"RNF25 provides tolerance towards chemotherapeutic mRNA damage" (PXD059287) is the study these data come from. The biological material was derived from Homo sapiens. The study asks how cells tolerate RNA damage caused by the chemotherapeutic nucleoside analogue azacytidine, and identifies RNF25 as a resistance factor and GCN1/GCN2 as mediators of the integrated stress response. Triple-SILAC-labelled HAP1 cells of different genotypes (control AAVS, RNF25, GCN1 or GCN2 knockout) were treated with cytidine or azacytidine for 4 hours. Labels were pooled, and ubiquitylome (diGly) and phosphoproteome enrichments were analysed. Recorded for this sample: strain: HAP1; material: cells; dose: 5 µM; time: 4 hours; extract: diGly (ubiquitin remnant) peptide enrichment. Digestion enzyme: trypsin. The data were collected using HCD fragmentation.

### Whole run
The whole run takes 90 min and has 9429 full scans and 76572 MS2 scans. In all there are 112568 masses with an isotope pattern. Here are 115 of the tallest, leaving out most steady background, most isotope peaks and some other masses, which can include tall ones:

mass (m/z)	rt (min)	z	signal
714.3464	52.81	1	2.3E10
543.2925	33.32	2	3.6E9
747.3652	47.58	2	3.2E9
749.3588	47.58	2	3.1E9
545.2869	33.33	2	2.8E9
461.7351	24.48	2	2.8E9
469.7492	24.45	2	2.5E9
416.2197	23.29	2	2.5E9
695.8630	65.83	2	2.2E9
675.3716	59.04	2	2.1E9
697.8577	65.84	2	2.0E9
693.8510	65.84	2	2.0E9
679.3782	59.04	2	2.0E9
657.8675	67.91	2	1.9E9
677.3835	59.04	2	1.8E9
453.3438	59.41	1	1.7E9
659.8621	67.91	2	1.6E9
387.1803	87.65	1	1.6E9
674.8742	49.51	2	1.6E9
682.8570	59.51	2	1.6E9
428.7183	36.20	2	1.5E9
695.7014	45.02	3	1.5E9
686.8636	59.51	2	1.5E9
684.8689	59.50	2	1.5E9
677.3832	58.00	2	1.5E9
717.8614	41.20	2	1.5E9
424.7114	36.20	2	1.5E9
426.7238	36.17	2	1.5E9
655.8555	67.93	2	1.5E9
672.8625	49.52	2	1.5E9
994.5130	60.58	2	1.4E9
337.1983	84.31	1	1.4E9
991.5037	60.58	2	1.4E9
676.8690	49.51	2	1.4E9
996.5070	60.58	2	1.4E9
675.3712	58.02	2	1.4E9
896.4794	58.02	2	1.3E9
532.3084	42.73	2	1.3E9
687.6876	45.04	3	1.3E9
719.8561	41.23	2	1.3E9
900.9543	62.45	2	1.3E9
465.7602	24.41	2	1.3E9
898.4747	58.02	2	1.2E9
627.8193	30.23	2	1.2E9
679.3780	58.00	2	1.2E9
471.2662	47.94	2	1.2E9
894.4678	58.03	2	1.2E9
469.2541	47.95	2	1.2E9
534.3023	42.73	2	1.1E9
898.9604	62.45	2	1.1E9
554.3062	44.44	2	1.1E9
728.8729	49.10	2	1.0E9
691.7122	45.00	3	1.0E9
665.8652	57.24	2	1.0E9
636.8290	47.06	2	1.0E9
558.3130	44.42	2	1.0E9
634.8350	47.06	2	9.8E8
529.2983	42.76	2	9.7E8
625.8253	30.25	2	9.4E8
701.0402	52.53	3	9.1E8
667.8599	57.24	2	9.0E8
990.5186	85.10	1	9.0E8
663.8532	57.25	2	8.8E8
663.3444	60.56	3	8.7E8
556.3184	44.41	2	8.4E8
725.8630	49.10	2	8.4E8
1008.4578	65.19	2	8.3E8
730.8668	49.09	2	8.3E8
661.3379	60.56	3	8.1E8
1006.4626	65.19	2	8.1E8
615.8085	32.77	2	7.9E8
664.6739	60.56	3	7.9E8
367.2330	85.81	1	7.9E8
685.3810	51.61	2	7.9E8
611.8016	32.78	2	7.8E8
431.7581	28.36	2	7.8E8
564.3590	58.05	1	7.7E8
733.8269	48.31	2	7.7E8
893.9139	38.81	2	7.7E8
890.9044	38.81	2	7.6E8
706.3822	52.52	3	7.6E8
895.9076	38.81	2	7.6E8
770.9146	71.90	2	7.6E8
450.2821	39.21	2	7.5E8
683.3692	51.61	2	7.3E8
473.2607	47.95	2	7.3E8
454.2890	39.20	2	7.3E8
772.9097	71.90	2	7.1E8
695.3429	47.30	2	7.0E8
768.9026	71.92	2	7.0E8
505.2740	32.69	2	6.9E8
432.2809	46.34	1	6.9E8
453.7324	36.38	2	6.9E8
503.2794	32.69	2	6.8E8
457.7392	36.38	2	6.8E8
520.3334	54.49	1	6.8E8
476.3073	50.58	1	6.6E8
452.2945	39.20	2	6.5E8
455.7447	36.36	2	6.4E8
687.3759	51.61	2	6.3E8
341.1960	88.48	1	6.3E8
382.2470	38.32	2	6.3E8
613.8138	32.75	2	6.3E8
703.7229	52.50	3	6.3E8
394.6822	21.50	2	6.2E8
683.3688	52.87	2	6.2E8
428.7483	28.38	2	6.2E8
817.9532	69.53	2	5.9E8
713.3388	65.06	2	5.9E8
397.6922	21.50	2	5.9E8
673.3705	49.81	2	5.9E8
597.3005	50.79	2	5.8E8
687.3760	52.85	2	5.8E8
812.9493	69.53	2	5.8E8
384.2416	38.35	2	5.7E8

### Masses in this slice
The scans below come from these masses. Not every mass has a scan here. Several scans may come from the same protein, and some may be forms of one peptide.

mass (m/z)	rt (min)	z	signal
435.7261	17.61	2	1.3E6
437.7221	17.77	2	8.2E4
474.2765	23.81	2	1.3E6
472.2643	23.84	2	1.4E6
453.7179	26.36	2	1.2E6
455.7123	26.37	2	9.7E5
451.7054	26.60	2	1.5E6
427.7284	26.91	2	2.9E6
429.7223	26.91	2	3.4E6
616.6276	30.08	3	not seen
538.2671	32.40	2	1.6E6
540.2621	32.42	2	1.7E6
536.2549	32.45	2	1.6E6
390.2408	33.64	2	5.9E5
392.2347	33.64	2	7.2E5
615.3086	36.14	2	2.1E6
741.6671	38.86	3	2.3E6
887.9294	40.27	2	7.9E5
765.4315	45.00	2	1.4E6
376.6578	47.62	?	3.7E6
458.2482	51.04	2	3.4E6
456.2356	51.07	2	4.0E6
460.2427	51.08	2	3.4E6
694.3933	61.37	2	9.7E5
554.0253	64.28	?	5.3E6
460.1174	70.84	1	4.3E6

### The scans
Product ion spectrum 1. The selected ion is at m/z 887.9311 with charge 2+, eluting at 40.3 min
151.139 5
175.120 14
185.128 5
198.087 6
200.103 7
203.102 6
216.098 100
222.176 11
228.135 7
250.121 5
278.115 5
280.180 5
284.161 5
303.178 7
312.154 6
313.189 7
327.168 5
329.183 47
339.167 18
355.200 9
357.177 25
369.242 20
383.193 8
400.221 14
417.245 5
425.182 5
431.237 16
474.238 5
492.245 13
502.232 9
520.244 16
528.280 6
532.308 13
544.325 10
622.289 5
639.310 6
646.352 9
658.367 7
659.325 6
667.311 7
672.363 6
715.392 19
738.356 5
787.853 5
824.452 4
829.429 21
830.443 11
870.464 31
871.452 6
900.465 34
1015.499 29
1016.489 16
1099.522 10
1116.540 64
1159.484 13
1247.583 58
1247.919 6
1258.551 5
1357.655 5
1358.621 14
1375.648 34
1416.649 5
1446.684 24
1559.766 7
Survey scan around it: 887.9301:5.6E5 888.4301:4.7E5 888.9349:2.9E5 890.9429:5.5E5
Candidate: TNLAQMTDANGNIQQR (0.99)
From: Dual specificity tyrosine-phosphorylation-regulated kinase 2 (DYRK2, Q92630)
What each peak is: 216.098 (b2); 1116.540 (y10); 1247.583 (y11); 329.183 (b3); 900.465 (y8); 1375.648 (y12); 1015.499 (y9); 1446.684 (y13); 829.429 (y7); 715.392 (y6); 431.237 (y3); 1358.621 (y12-NH3); 175.120 (y1); 400.221 (b4); 544.325 (y4); 1099.522 (y10-NH3); 383.193 (b4-NH3); 658.367 (y5); 303.178 (y2); 1559.766 (y14); 200.103 (int(AQ)); 228.135 (int(NL)); 313.189 (int(LAQ)); 198.087 (b2-H2O); 312.154 (b3-NH3); 659.325 (b6); 528.280 (b5); 185.128 (int(LA))

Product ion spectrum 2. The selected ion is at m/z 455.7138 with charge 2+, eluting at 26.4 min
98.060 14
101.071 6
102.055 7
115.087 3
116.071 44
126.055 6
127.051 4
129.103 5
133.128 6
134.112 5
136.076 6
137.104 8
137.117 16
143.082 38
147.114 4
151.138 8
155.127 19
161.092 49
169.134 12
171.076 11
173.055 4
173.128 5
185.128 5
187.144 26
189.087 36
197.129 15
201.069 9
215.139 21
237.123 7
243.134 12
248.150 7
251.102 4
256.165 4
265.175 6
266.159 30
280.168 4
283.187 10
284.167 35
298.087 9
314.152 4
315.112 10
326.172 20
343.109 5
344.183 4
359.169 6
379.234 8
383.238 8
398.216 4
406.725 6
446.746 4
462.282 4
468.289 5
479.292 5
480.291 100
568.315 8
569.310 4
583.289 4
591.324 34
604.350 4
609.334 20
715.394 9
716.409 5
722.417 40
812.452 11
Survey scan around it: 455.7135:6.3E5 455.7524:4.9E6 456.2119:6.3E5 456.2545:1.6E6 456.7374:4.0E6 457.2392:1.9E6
Candidate: NC[+125.0477]LGDQK[+8.0142] (0.55)
From: SWI/SNF-related matrix-associated actin-dependent regulator of chromatin subfamily A member 5 (SMARCA5, O60264) (or a close relative), if the peptide is right
What each peak is: 266.159 (y2-NH3); 155.127 (y1); 137.117 (y1-H2O); 315.112 (a2); 283.187 (y2); 568.315 (y5); 101.071 (imm. Q); 265.175 (y2-H2O); 343.109 (b2); 398.216 (y3)

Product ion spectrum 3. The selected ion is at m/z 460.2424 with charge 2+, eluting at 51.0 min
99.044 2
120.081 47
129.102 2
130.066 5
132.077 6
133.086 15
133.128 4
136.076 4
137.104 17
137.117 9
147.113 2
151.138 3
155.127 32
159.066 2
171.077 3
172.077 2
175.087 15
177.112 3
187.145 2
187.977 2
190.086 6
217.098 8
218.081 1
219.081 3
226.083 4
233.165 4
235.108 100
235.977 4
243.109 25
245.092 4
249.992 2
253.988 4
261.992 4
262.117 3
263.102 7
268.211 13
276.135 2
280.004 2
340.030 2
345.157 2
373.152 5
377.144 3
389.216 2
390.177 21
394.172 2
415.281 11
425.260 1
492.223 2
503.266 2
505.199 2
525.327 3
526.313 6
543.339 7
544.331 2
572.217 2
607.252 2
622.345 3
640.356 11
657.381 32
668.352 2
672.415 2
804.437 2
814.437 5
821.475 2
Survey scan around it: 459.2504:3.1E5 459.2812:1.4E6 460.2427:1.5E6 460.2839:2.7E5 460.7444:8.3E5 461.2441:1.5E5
Candidate: DFNQFIK[Label:13C(6)15N(2)] (0.99)
From: SWI/SNF-related matrix-associated actin-dependent regulator of chromatin subfamily A member 5 (SMARCA5, O60264) (or a close relative)
What each peak is: 235.108 (a2); 120.081 (imm. F); 657.381 (y5); 155.127 (y1); 243.109 (int(NQ)); 390.177 (int(FNQ)); 268.211 (y2); 640.356 (y5-NH3); 415.281 (y3); 137.117 (y1-H2O); 263.102 (b2); 543.339 (y4); 526.313 (y4-NH3); 245.092 (b2-H2O); 525.327 (y4-H2O); 377.144 (b3); 262.117 (int(FN)); 276.135 (int(QF)); 804.437 (y6); 389.216 (int(QFI)); 505.199 (b4)

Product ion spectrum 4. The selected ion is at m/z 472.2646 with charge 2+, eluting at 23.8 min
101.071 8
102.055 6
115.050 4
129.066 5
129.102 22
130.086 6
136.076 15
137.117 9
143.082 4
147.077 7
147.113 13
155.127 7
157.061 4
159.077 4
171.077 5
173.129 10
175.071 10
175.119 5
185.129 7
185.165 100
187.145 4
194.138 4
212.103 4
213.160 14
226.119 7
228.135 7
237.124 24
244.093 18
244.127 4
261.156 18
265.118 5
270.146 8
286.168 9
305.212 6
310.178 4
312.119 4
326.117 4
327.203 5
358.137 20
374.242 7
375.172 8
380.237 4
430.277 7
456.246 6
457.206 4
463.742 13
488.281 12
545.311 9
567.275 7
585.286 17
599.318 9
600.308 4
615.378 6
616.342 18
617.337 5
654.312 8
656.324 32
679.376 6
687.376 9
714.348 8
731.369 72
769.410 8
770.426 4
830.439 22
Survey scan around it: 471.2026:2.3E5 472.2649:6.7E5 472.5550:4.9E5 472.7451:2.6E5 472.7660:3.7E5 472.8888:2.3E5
Candidate: LVDQNLNK (0.99)
From: SWI/SNF-related matrix-associated actin-dependent regulator of chromatin subfamily A member 5 (SMARCA5, O60264)
What each peak is: 185.165 (a2); 731.369 (y6); 830.439 (y7); 129.102 (y1-H2O); 358.137 (int(DQN)); 616.342 (y5); 244.093 (int(DQ)); 261.156 (y2); 213.160 (b2); 147.113 (y1); 488.281 (y4); 599.318 (y5-NH3); 101.071 (imm. Q); 714.348 (y6-NH3); 374.242 (y3); 228.135 (int(NL)); 456.246 (b4); 130.086 (y1-NH3); 310.178 (b3-H2O); 457.206 (int(VDQN)); 244.127 (y2-NH3)

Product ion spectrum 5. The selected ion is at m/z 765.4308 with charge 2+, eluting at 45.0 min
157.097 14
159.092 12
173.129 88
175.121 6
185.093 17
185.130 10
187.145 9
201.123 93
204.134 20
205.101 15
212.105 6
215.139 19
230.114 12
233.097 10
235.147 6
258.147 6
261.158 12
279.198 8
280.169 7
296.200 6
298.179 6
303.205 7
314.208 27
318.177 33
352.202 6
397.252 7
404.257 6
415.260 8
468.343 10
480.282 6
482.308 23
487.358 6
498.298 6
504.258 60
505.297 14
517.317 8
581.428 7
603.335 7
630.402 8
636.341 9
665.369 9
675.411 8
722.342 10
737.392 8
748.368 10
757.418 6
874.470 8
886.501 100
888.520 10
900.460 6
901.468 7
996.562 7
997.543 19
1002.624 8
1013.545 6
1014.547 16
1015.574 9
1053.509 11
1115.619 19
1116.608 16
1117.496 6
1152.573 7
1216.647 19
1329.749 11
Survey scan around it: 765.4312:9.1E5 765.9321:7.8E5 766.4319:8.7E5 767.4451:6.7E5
Candidate: TVLTTQPNGLTTVGK (0.99)
From: Dual specificity tyrosine-phosphorylation-regulated kinase 2 (DYRK2, Q92630)
What each peak is: 886.501 (y9); 201.123 (b2); 173.129 (a2); 314.208 (b3); 204.134 (y2); 997.543 (y10-NH3); 215.139 (int(LT)); 1216.647 (y12); 1115.619 (y11); 1014.547 (y10); 157.097 (int(VG)); 505.297 (y5); 230.114 (int(TQ)); 1329.749 (y13); 187.145 (int(LT-CO)); 665.369 (y13^2); 415.260 (b4); 675.411 (y7); 303.205 (y3); 996.562 (y10-H2O); 397.252 (b4-H2O); 258.147 (int(TVG)); 498.298 (b5-H2O); 404.257 (y4); 296.200 (b3-H2O); 212.105 (int(PN))

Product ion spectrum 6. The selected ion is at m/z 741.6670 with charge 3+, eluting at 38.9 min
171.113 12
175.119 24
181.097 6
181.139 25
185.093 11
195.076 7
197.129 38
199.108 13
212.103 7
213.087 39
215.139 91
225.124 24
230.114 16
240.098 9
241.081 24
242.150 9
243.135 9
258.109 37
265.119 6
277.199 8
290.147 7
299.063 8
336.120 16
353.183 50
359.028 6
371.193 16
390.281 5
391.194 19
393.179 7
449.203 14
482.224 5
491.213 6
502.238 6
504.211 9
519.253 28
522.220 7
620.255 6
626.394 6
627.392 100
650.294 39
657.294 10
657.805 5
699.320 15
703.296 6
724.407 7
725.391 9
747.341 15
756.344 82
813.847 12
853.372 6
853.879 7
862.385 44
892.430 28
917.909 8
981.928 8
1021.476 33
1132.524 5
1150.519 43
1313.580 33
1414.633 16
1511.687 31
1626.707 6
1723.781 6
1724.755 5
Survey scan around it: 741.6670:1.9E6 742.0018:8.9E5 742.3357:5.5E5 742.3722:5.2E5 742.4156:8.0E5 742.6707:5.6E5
Candidate: EIQEPDPTYEEK[GG]MQTDR (0.99)
From: SWI/SNF-related matrix-associated actin-dependent regulator of chromatin subfamily A member 5 (SMARCA5, O60264)
What each peak is: 215.139 (a2); 756.344 (y11^2); 353.183 (b3-H2O); 862.385 (y13^2); 1150.519 (y8); 650.294 (y5); 213.087 (int(PD)); 258.109 (int(QE)); 1313.580 (y9); 1021.476 (y7); 1511.687 (y11); 892.430 (y6); 519.253 (y4); 175.119 (y1); 225.124 (b2-H2O); 391.194 (y3); 371.193 (b3); 1414.633 (y10); 230.114 (int(QT)); 747.341 (y11-H2O^2); 199.108 (int(PT)); 171.113 (int(PT-CO)); 185.093 (int(PD-CO)); 657.294 (y9^2); 242.150 (int(IQ)); 240.098 (int(QE-H2O)); 243.135 (b2); 981.928 (y15-H2O^2); 917.909 (y14-H2O^2); 290.147 (y2); 853.879 (y13-NH3^2); 212.103 (int(QT-H2O)); 703.296 (int(PDPTYE)); 502.238 (y7-H2O^2); 265.119 (int(TY)); 181.097 (int(PT-H2O)); 1626.707 (y12); 853.372 (y13-H2O^2); 620.255 (int(PTYEE)); 491.213 (int(PTYE)); 482.224 (b4-H2O)

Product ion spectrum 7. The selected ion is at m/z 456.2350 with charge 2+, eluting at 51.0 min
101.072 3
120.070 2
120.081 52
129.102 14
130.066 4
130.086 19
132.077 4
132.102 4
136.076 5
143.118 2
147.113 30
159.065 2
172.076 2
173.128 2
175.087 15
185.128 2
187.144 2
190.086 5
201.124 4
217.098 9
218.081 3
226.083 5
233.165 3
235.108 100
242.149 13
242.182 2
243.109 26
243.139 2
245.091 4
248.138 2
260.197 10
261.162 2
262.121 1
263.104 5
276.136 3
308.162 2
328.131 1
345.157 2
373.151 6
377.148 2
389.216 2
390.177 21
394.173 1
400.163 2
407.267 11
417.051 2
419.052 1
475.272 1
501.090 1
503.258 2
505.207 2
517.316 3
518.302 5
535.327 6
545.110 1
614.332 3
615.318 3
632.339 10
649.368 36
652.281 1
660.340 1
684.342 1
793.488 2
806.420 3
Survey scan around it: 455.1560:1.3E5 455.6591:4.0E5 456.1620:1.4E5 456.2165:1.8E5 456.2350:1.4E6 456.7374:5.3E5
Against scan 3, this peptide measures about 8.01 Da lighter. Recurring here: that scan's b2, b3 and b4. Moved by the same mass: that scan's y1 to 147.113, y2 to 260.197, y3 to 407.267, y4 to 535.327, y5 to 649.368.
Candidate: DFNQFIK (0.99)
From: SWI/SNF-related matrix-associated actin-dependent regulator of chromatin subfamily A member 5 (SMARCA5, O60264) (or a close relative)
What each peak is: 235.108 (a2); 120.081 (imm. F); 649.368 (y5); 147.113 (y1); 243.109 (int(NQ)); 390.177 (int(FNQ)); 130.086 (y1-NH3); 129.102 (y1-H2O); 407.267 (y3); 632.339 (y5-NH3); 260.197 (y2); 535.327 (y4); 263.104 (b2); 518.302 (y4-NH3); 245.091 (b2-H2O); 233.165 (int(FI-CO)); 517.316 (y4-H2O); 276.136 (int(QF)); 101.072 (imm. Q); 261.162 (int(FI)); 377.148 (b3); 248.138 (int(QF-CO)); 505.207 (b4); 262.121 (int(FN)); 652.281 (b5)

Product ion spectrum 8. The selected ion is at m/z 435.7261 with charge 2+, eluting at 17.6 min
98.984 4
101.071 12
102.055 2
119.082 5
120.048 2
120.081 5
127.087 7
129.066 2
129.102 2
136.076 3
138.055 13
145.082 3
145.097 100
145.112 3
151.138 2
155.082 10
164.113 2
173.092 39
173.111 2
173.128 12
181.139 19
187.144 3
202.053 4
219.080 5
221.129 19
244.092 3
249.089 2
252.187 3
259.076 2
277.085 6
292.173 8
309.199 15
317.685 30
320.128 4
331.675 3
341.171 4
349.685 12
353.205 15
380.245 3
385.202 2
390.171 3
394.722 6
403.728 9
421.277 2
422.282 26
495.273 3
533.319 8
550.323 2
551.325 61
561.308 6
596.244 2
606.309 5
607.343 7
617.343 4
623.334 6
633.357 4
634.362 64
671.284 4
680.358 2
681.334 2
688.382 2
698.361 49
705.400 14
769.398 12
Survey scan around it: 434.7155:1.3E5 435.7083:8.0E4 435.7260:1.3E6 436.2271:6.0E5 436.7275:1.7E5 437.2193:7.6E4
Candidate: TAM[Oxidation]ELQR[Label:13C(6)] (0.99)
From: SWI/SNF-related matrix-associated actin-dependent regulator of chromatin subfamily A member 5 (SMARCA5, O60264)
What each peak is: 145.097 (a2); 634.362 (y5-CH4SO); 551.325 (y4); 698.361 (y5); 173.092 (b2); 317.685 (y5-CH4SO^2); 422.282 (y3); 181.139 (y1); 309.199 (y2); 353.205 (y6-CH4SO^2); 705.400 (y6-CH4SO); 101.071 (imm. Q); 349.685 (y5^2); 769.398 (y6); 155.082 (b2-H2O); 403.728 (precursor-CH4SO^2); 292.173 (y2-NH3); 533.319 (y4-H2O); 277.085 (int(M[Oxidation]E)); 219.080 (int(AM[Oxidation])); 320.128 (b3); 341.171 (y5-NH3^2); 390.171 (int(M[Oxidation]EL)); 385.202 (y6^2); 259.076 (int(M[Oxidation]E-H2O)); 102.055 (imm. E); 164.113 (y1-NH3); 681.334 (y5-NH3); 249.089 (int(M[Oxidation]E-CO))

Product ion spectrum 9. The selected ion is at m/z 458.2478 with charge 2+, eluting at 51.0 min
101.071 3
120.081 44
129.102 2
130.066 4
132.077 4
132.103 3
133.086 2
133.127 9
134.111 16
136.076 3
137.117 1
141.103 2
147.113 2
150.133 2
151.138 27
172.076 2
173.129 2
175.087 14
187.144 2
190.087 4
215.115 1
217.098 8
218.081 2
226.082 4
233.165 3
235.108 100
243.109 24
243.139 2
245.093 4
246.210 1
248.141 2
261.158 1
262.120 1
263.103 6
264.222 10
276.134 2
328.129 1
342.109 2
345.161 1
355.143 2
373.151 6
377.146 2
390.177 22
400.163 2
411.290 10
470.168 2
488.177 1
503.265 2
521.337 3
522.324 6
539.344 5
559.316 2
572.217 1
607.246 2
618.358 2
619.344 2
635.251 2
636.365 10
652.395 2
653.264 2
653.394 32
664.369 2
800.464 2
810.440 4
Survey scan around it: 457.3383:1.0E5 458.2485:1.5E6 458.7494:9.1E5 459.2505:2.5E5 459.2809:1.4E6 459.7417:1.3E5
Relative to scan 7, the neutral mass is about 4.03 Da heavier. Recurring here: scan 7's b2 and b3. Shifted by that mass: scan 7's y1 to 151.138, y2 to 264.222, y3 to 411.290, y4 to 539.344, y5 to 653.394.
Candidate: DFNQFIK[Label:2H(4)] (0.99)
From: SWI/SNF-related matrix-associated actin-dependent regulator of chromatin subfamily A member 5 (SMARCA5, O60264) (or a close relative)
What each peak is: 235.108 (a2); 120.081 (imm. F); 653.394 (y5); 151.138 (y1); 243.109 (int(NQ)); 390.177 (int(FNQ)); 134.111 (y1-NH3); 411.290 (y3); 264.222 (y2); 636.365 (y5-NH3); 133.127 (y1-H2O); 263.103 (b2); 522.324 (y4-NH3); 539.344 (y4); 245.093 (b2-H2O); 521.337 (y4-H2O); 233.165 (int(FI-CO)); 101.071 (imm. Q); 276.134 (int(QF)); 503.265 (int(NQFI)); 635.251 (b5-NH3); 377.146 (b3); 248.141 (int(QF-CO)); 800.464 (y6); 261.158 (int(FI)); 262.120 (int(FN)); 215.115 (int(NQ-CO)); 246.210 (y2-H2O); 488.177 (b4-NH3)

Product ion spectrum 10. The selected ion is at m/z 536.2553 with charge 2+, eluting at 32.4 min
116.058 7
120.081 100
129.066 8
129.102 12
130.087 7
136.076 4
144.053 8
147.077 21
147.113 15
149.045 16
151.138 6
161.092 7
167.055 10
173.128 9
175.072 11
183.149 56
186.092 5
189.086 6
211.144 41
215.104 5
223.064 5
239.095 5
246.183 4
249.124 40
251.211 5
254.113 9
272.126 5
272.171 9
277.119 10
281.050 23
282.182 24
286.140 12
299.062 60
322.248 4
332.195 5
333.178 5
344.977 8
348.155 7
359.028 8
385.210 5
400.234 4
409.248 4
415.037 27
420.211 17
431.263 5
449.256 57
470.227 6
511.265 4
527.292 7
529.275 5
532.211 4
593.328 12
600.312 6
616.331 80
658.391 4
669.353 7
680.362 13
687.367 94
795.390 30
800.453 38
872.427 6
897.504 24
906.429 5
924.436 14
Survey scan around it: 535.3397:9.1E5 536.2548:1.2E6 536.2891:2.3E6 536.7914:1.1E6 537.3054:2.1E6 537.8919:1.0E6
Candidate: FEDSPSYVK (0.99)
From: SWI/SNF-related matrix-associated actin-dependent regulator of chromatin subfamily A member 5 (SMARCA5, O60264)
What each peak is: 120.081 (imm. F); 249.124 (a2); 795.390 (y7); 147.113 (y1); 924.436 (y8); 680.362 (y6); 593.328 (y5); 129.102 (y1-H2O); 277.119 (b2); 130.087 (y1-NH3); 348.155 (int(PSY)); 906.429 (y8-H2O); 409.248 (y3); 136.076 (imm. Y); 246.183 (y2)
Further peaks fit a co-eluting peptide: SSPLAPVSGEK, charge 2, m/z 536.29; its peaks: 175.072 (b2); 272.126 (b3); 333.178 (y3); 385.210 (b4); 420.211 (y4); 616.331 (y6); 687.367 (y7); 800.453 (y8); 897.504 (y9)

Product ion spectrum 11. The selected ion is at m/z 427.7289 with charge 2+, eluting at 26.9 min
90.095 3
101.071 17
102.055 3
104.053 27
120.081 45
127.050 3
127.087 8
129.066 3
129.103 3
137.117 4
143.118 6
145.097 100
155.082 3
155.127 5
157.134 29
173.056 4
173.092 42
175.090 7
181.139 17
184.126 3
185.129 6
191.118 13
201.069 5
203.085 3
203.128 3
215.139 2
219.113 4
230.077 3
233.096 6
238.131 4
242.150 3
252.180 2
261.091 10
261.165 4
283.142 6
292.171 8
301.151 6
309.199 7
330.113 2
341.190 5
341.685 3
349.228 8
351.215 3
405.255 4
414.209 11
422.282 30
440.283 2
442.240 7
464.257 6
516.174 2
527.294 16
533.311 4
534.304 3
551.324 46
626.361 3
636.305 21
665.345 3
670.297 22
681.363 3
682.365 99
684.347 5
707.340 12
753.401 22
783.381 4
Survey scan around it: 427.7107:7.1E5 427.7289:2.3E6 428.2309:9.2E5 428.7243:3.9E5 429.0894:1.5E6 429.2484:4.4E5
Compared with scan 8, the neutral mass is about 15.99 Da lighter. The peaks in common include scan 8's b2, y1, y2, y3 and y4. Moved by the same mass, divided by the ion's charge: that scan's y5 to 682.365, y5^2 to 341.685, y6 to 753.401.
Candidate: TAMELQR[Label:13C(6)] (0.99)
From: SWI/SNF-related matrix-associated actin-dependent regulator of chromatin subfamily A member 5 (SMARCA5, O60264)
What each peak is: 145.097 (a2); 682.365 (y5); 551.324 (y4); 173.092 (b2); 422.282 (y3); 104.053 (imm. M); 753.401 (y6); 101.071 (imm. Q); 181.139 (y1); 261.091 (int(ME)); 292.171 (y2-NH3); 175.090 (int(AM-CO)); 309.199 (y2); 233.096 (int(ME-CO)); 533.311 (y4-H2O); 405.255 (y3-NH3); 665.345 (y5-NH3); 242.150 (int(LQ)); 203.085 (int(AM)); 102.055 (imm. E); 155.082 (b2-H2O); 341.685 (y5^2)

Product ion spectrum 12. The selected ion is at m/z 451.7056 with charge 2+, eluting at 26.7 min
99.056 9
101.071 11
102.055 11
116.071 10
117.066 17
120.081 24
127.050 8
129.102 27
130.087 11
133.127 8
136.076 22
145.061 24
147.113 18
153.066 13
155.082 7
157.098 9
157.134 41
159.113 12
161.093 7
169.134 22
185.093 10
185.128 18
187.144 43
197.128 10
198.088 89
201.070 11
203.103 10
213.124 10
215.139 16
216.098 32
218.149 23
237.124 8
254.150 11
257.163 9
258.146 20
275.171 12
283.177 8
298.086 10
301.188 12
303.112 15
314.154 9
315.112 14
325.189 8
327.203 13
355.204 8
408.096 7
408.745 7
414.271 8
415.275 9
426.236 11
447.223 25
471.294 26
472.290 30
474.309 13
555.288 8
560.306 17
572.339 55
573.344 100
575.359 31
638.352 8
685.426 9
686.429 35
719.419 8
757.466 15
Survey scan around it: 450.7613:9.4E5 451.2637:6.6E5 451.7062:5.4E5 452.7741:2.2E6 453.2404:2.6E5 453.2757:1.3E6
Candidate: NC[+125.0477]LGDQK (0.90)
From: SWI/SNF-related matrix-associated actin-dependent regulator of chromatin subfamily A member 5 (SMARCA5, O60264) (or a close relative)
What each peak is: 129.102 (y1-H2O); 447.223 (y4); 258.146 (y2-NH3); 147.113 (y1); 560.306 (y5); 315.112 (a2); 275.171 (y2); 130.087 (y1-NH3); 101.071 (imm. Q); 257.163 (y2-H2O)
Further peaks fit a co-eluting peptide: GSAITGPVAK, charge 2, m/z 450.76; its peaks: 145.061 (b2); 216.098 (b3); 218.149 (y2); 414.271 (y4); 471.294 (y5); 572.339 (y6); 685.426 (y7)

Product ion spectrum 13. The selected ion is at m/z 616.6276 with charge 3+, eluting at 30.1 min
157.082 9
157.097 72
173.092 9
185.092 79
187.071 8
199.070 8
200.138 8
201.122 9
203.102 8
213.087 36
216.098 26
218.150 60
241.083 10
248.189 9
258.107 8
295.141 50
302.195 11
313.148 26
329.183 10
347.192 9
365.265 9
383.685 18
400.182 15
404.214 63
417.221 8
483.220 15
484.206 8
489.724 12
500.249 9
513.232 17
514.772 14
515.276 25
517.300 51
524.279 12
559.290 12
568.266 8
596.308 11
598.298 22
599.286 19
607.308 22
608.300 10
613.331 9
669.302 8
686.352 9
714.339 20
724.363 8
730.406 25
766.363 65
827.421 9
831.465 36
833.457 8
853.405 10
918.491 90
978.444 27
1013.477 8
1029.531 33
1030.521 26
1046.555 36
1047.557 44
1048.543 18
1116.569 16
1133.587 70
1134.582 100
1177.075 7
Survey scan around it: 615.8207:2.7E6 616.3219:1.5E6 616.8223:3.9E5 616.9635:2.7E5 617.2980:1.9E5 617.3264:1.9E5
Candidate: QK[GG]EIQEPDPTYEEK (0.90)
From: SWI/SNF-related matrix-associated actin-dependent regulator of chromatin subfamily A member 5 (SMARCA5, O60264)
What each peak is: 766.363 (y6); 978.444 (y8); 383.685 (y6^2); 483.220 (b3-NH3); 489.724 (y8^2); 596.308 (b4-NH3); 853.405 (b6-NH3); 613.331 (b4); 500.249 (b3); 568.266 (y4); 724.363 (b5-NH3); 203.102 (y3^2); 669.302 (y5)

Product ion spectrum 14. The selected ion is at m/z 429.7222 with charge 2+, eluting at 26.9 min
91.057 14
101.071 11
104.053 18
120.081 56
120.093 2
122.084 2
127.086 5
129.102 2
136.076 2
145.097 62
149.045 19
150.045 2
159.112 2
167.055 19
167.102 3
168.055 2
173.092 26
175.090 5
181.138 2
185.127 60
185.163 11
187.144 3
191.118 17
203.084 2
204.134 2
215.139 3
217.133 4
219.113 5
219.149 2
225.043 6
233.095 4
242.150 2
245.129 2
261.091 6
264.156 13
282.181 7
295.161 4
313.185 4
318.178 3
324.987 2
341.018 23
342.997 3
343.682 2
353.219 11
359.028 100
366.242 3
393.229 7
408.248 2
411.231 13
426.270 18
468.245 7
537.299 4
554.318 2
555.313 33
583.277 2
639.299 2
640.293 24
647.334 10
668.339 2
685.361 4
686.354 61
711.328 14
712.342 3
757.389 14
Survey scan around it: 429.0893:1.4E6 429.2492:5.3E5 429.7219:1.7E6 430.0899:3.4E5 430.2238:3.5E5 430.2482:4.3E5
Against scan 11, this peptide measures about 3.99 Da heavier. Shared peaks include that scan's b2. Shifted by that mass: that scan's y1 to 185.127, y2 to 313.185, y3 to 426.270, y4 to 555.313, y5 to 686.354.
Candidate: TAMELQR[Label:13C(6)15N(4)] (0.99)
From: SWI/SNF-related matrix-associated actin-dependent regulator of chromatin subfamily A member 5 (SMARCA5, O60264)
What each peak is: 145.097 (a2); 686.354 (y5); 185.127 (y1); 555.313 (y4); 173.092 (b2); 104.053 (imm. M); 426.270 (y3); 757.389 (y6); 101.071 (imm. Q); 313.185 (y2); 537.299 (y4-H2O); 343.682 (y5^2); 668.339 (y5-H2O)

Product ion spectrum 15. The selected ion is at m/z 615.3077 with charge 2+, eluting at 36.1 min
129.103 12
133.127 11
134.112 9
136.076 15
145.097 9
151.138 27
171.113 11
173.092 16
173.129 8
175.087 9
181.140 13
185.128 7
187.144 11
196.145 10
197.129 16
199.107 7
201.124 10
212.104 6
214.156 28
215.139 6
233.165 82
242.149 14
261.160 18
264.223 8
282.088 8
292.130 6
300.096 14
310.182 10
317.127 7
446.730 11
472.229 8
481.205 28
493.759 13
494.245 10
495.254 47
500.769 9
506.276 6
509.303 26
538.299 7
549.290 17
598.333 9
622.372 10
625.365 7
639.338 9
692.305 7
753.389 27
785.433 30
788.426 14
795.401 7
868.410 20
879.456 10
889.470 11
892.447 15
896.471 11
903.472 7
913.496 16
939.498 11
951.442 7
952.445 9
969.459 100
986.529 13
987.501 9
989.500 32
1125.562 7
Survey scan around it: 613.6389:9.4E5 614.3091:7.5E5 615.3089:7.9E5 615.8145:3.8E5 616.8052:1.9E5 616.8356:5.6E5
Candidate: FITDNTVEER[Label:13C(6)] (0.99)
From: SWI/SNF-related matrix-associated actin-dependent regulator of chromatin subfamily A member 5 (SMARCA5, O60264)
What each peak is: 969.459 (y8); 233.165 (a2); 753.389 (y6); 868.410 (y7); 261.160 (b2); 181.140 (y1); 310.182 (y2); 639.338 (y5); 538.299 (y4); 951.442 (y8-H2O)

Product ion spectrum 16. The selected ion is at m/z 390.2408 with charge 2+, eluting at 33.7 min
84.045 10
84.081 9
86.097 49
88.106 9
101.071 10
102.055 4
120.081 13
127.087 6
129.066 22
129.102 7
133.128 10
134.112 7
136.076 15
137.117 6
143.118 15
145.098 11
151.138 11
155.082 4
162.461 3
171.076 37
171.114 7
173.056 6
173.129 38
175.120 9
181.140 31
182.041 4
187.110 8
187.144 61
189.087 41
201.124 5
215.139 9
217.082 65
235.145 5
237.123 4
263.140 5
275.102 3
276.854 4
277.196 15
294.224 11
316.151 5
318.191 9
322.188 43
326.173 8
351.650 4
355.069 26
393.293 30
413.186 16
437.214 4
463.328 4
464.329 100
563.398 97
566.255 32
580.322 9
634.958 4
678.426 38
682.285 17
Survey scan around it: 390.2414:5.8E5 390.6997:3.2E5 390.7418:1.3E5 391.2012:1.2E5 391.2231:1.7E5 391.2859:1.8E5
Candidate: TDVAVLR[Label:13C(6)] (0.99)
From: Angiomotin-like protein 1 (AMOTL1, Q8IY63)
What each peak is: 464.329 (y4); 563.398 (y5); 217.082 (b2); 86.097 (imm. L/I); 189.087 (a2); 678.426 (y6); 181.140 (y1); 393.293 (y3); 143.118 (int(VA-CO)); 277.196 (y2-NH3); 294.224 (y2); 171.114 (int(VA)); 316.151 (b3)

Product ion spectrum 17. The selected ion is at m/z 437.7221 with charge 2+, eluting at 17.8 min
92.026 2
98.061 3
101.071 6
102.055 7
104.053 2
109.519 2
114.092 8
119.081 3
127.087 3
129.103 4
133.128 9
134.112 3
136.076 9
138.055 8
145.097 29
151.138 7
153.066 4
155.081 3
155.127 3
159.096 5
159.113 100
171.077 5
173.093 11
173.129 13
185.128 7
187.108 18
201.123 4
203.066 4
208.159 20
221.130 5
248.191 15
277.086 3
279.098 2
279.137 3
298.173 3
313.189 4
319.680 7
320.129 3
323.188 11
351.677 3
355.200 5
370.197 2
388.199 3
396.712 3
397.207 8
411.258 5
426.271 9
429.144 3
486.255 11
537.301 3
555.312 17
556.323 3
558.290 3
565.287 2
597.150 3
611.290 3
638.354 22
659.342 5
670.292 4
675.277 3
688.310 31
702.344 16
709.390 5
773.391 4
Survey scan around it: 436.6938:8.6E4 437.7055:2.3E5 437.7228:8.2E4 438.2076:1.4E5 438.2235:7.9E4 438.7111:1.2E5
Against scan 14, the neutral mass is about 16.00 Da heavier. Recurring here: that scan's b2, y1, y2, y3 and y4. Moved by the same mass, divided by the ion's charge: scan 14's y5 to 702.344, y5^2 to 351.677, y6 to 773.391.
Candidate: TAM[Oxidation]ELQR[Label:13C(6)15N(4)] (0.99)
From: SWI/SNF-related matrix-associated actin-dependent regulator of chromatin subfamily A member 5 (SMARCA5, O60264)
What each peak is: 145.097 (a2); 638.354 (y5-CH4SO); 555.312 (y4); 702.344 (y5); 173.093 (b2); 426.271 (y3); 319.680 (y5-CH4SO^2); 102.055 (imm. E); 185.128 (y1); 101.071 (imm. Q); 709.390 (y6-CH4SO); 313.189 (y2); 773.391 (y6); 155.081 (b2-H2O); 320.129 (b3); 351.677 (y5^2); 537.301 (y4-H2O); 104.053 (imm. M)

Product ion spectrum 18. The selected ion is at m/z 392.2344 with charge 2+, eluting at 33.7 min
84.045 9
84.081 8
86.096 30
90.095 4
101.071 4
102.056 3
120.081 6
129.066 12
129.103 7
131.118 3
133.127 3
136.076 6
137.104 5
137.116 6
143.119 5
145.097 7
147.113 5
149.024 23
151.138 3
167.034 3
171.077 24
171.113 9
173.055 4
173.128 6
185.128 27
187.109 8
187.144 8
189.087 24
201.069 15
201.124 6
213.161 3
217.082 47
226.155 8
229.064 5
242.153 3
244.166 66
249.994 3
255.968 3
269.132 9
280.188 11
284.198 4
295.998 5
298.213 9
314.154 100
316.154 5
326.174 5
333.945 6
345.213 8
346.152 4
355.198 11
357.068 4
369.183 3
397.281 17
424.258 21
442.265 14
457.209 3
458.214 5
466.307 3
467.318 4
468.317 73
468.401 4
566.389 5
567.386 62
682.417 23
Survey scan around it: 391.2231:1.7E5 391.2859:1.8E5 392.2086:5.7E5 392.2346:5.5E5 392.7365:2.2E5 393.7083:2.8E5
Compared with scan 16, this peptide measures about 3.99 Da heavier. The peaks in common include that scan's b2 and b3. Moved by the same mass: scan 16's y1 to 185.128, y2 to 298.213, y3 to 397.281, y4 to 468.317, y5 to 567.386.
Candidate: TDVAVLR[Label:13C(6)15N(4)] (0.99)
From: Angiomotin-like protein 1 (AMOTL1, Q8IY63)
What each peak is: 468.317 (y4); 567.386 (y5); 217.082 (b2); 86.096 (imm. L/I); 185.128 (y1); 189.087 (a2); 682.417 (y6); 397.281 (y3); 298.213 (y2); 316.154 (b3); 284.198 (y5^2); 369.183 (b4-H2O)

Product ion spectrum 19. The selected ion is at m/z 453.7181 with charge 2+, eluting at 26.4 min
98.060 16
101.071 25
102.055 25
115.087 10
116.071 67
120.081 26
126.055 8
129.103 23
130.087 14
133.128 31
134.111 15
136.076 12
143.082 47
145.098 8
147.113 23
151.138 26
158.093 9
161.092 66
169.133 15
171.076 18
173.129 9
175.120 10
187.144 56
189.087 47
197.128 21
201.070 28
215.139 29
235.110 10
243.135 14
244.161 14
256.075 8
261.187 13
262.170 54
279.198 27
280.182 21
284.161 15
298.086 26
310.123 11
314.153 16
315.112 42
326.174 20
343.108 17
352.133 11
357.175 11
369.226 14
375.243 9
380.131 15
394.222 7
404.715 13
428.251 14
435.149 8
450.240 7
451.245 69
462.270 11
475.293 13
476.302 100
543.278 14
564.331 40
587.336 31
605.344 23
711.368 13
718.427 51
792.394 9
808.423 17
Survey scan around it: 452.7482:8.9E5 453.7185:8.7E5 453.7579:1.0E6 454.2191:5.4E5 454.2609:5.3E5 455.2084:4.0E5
Relative to scan 12, the neutral mass is about 4.02 Da heavier. Moved by the same mass: scan 12's y1 to 151.138, y2 to 279.198, y4 to 451.245, y5 to 564.331.
Candidate: NC[+125.0477]LGDQK[+4.0251] (0.90)
From: SWI/SNF-related matrix-associated actin-dependent regulator of chromatin subfamily A member 5 (SMARCA5, O60264) (or a close relative)
What each peak is: 451.245 (y4); 262.170 (y2-NH3); 315.112 (a2); 564.331 (y5); 133.128 (y1-H2O); 279.198 (y2); 151.138 (y1); 101.071 (imm. Q); 343.108 (b2); 134.111 (y1-NH3); 261.187 (y2-H2O); 792.394 (y6); 394.222 (y3)

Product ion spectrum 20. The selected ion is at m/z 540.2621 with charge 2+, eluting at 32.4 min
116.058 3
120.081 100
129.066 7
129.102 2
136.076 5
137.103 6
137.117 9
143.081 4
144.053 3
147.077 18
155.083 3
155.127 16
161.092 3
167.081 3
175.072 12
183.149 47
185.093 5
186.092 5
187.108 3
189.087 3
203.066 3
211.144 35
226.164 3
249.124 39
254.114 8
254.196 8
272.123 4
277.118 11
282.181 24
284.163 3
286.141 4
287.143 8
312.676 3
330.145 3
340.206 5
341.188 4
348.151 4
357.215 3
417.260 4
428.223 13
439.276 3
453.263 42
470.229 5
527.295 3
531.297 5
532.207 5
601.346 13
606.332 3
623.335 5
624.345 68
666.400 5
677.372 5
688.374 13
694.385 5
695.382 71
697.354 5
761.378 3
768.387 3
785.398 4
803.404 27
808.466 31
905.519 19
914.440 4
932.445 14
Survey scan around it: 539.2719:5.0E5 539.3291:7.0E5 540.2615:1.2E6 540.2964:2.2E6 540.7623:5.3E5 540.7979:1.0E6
Against scan 10, the neutral mass is about 8.01 Da heavier. The peaks in common include that scan's b2. Moved by the same mass: scan 10's y1 to 155.127, y2 to 254.196, y3 to 417.260, y5 to 601.346, y6 to 688.374.
Candidate: FEDSPSYVK[Label:13C(6)15N(2)] (0.99)
From: SWI/SNF-related matrix-associated actin-dependent regulator of chromatin subfamily A member 5 (SMARCA5, O60264)
What each peak is: 120.081 (imm. F); 249.124 (a2); 803.404 (y7); 155.127 (y1); 932.445 (y8); 601.346 (y5); 688.374 (y6); 277.118 (b2); 137.117 (y1-H2O); 254.114 (int(SPS-H2O)); 254.196 (y2); 136.076 (imm. Y); 914.440 (y8-H2O); 417.260 (y3); 272.123 (int(SPS)); 785.398 (y7-H2O)

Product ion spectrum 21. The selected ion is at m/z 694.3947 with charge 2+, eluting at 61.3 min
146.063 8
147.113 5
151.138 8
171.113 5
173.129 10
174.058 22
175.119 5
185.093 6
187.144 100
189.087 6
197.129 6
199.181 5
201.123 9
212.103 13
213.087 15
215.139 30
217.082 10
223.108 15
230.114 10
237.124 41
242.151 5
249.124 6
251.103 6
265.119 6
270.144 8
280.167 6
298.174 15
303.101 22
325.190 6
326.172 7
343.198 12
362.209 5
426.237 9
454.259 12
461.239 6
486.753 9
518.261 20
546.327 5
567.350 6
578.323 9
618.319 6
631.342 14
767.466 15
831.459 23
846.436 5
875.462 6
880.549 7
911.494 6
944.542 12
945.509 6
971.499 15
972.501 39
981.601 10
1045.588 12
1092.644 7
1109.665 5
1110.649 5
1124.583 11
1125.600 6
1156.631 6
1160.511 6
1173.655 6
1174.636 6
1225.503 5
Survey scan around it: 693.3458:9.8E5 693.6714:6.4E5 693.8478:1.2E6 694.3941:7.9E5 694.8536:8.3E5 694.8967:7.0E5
Candidate: TLQTISLLGYM[Oxidation]K[Label:2H(4)] (0.99)
From: SWI/SNF-related matrix-associated actin-dependent regulator of chromatin subfamily A member 5 (SMARCA5, O60264)
What each peak is: 187.144 (a2); 215.139 (b2); 831.459 (y7); 518.261 (y4); 298.174 (y2); 767.466 (y7-CH4SO); 631.342 (y5); 212.103 (int(QT-H2O)); 1045.588 (y9); 343.198 (b3); 454.259 (y4-CH4SO); 944.542 (y8); 981.601 (y9-CH4SO); 173.129 (int(IS-CO)); 230.114 (int(QT)); 426.237 (b4-H2O); 201.123 (int(IS)); 578.323 (y10-H2O^2); 151.138 (y1); 880.549 (y8-CH4SO); 326.172 (b3-NH3); 461.239 (y3); 197.129 (b2-H2O); 1173.655 (y10); 1156.631 (y10-NH3); 325.190 (b3-H2O); 171.113 (int(LG)); 242.151 (int(LQ))

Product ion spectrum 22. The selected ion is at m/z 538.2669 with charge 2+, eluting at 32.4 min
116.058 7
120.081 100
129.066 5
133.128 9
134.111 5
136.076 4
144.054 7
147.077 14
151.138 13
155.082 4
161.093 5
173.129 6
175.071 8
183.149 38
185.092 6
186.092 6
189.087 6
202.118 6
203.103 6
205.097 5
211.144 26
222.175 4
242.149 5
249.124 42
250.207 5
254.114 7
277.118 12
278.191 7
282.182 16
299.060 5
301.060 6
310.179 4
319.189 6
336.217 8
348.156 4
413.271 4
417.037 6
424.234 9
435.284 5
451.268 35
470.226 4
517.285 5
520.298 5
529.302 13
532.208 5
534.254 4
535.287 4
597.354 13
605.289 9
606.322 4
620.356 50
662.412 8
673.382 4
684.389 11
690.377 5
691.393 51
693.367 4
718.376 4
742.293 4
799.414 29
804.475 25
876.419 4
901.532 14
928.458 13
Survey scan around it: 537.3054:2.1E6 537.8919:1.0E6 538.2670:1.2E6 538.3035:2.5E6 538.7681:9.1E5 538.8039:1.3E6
Relative to scan 10, the neutral mass is about 4.02 Da heavier. Shared peaks include scan 10's b2. Shifted by that mass: that scan's y1 to 151.138, y2 to 250.207, y3 to 413.271, y5 to 597.354, y6 to 684.389.
Candidate: FEDSPSYVK[Label:2H(4)] (0.99)
From: SWI/SNF-related matrix-associated actin-dependent regulator of chromatin subfamily A member 5 (SMARCA5, O60264)
What each peak is: 120.081 (imm. F); 249.124 (a2); 799.414 (y7); 151.138 (y1); 597.354 (y5); 928.458 (y8); 277.118 (b2); 684.389 (y6); 133.128 (y1-H2O); 134.111 (y1-NH3); 250.207 (y2); 413.271 (y3); 348.156 (int(PSY)); 136.076 (imm. Y)

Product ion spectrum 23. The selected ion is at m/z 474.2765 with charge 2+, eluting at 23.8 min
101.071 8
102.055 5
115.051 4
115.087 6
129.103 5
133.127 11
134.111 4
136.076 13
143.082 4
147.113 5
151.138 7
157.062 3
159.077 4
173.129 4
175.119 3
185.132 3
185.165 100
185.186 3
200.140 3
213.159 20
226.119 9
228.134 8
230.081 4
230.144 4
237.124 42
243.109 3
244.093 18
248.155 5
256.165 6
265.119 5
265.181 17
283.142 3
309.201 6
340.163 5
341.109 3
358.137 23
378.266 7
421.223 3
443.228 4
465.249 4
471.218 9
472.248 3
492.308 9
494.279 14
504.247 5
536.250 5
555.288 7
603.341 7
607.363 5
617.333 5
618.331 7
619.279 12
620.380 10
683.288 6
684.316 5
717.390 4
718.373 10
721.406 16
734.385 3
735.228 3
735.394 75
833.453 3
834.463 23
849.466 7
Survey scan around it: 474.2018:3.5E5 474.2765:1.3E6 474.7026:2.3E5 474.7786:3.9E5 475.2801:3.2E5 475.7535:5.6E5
Compared with scan 4, this peptide measures about 4.02 Da heavier. Recurring here: scan 4's b2. Shifted by that mass: that scan's y1 to 151.138, y2 to 265.181, y3 to 378.266, y4 to 492.308, y6 to 735.394.
Candidate: LVDQNLNK[Label:2H(4)] (0.99)
From: SWI/SNF-related matrix-associated actin-dependent regulator of chromatin subfamily A member 5 (SMARCA5, O60264)
What each peak is: 185.165 (a2); 735.394 (y6); 358.137 (int(DQN)); 834.463 (y7); 213.159 (b2); 244.093 (int(DQ)); 265.181 (y2); 133.127 (y1-H2O); 718.373 (y6-NH3); 492.308 (y4); 471.218 (int(DQNL)); 101.071 (imm. Q); 228.134 (int(NL)); 378.266 (y3); 151.138 (y1); 603.341 (y5-NH3); 248.155 (y2-NH3); 134.111 (y1-NH3); 717.390 (y6-H2O); 243.109 (int(QN)); 200.140 (int(NL-CO))

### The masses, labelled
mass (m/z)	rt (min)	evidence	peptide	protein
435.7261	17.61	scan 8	TAM[Oxidation]ELQR[Label:13C(6)]	SMARCA5
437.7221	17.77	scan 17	TAM[Oxidation]ELQR[Label:13C(6)15N(4)]	SMARCA5
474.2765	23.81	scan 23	LVDQNLNK[Label:2H(4)]	SMARCA5
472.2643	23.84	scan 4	LVDQNLNK	SMARCA5
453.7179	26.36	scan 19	NC[+125.0477]LGDQK[+4.0251]	SMARCA5 (or a close relative)
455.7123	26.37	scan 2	NC[+125.0477]LGDQK[+8.0142] (uncertain)	SMARCA5 (or a close relative), if the peptide is right
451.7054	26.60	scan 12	NC[+125.0477]LGDQK	SMARCA5 (or a close relative)
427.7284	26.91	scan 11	TAMELQR[Label:13C(6)]	SMARCA5
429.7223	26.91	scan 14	TAMELQR[Label:13C(6)15N(4)]	SMARCA5
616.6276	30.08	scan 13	QK[GG]EIQEPDPTYEEK	SMARCA5
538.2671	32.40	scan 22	FEDSPSYVK[Label:2H(4)]	SMARCA5
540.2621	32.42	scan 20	FEDSPSYVK[Label:13C(6)15N(2)]	SMARCA5
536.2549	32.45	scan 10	FEDSPSYVK	SMARCA5
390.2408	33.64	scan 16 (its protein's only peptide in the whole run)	TDVAVLR[Label:13C(6)]	AMOTL1 (rests on one peptide)
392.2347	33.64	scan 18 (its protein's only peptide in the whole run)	TDVAVLR[Label:13C(6)15N(4)]	AMOTL1 (rests on one peptide)
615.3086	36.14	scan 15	FITDNTVEER[Label:13C(6)]	SMARCA5
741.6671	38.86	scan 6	EIQEPDPTYEEK[GG]MQTDR	SMARCA5
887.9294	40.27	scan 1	TNLAQMTDANGNIQQR	DYRK2
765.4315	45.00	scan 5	TVLTTQPNGLTTVGK	DYRK2
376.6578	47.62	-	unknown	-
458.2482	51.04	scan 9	DFNQFIK[Label:2H(4)]	SMARCA5 (or a close relative)
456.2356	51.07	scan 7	DFNQFIK	SMARCA5 (or a close relative)
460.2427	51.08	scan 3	DFNQFIK[Label:13C(6)15N(2)]	SMARCA5 (or a close relative)
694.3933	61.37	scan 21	TLQTISLLGYM[Oxidation]K[Label:2H(4)]	SMARCA5
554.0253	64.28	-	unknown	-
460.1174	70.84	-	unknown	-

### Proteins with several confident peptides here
- Scans 1 and 5: 2 peptides of Dual specificity tyrosine-phosphorylation-regulated kinase 2 (DYRK2, Q92630). These scans cover residues 102-116 and 578-593 of its 601 residues.
- Scans 3, 4, 6, 7, 8, 9, 10, 11, 12, 13, 14, 15, 17, 19, 20, 21, 22 and 23: 9 peptides of SWI/SNF-related matrix-associated actin-dependent regulator of chromatin subfamily A member 5 (SMARCA5, O60264). These scans cover residues 70-88, 168-176, 212-223, 373-379, 607-616, 637-644, 849-855 and 993-999 of its 1052 residues. 2 of the peptides could also come from a close relative. Scan 2 may belong here too.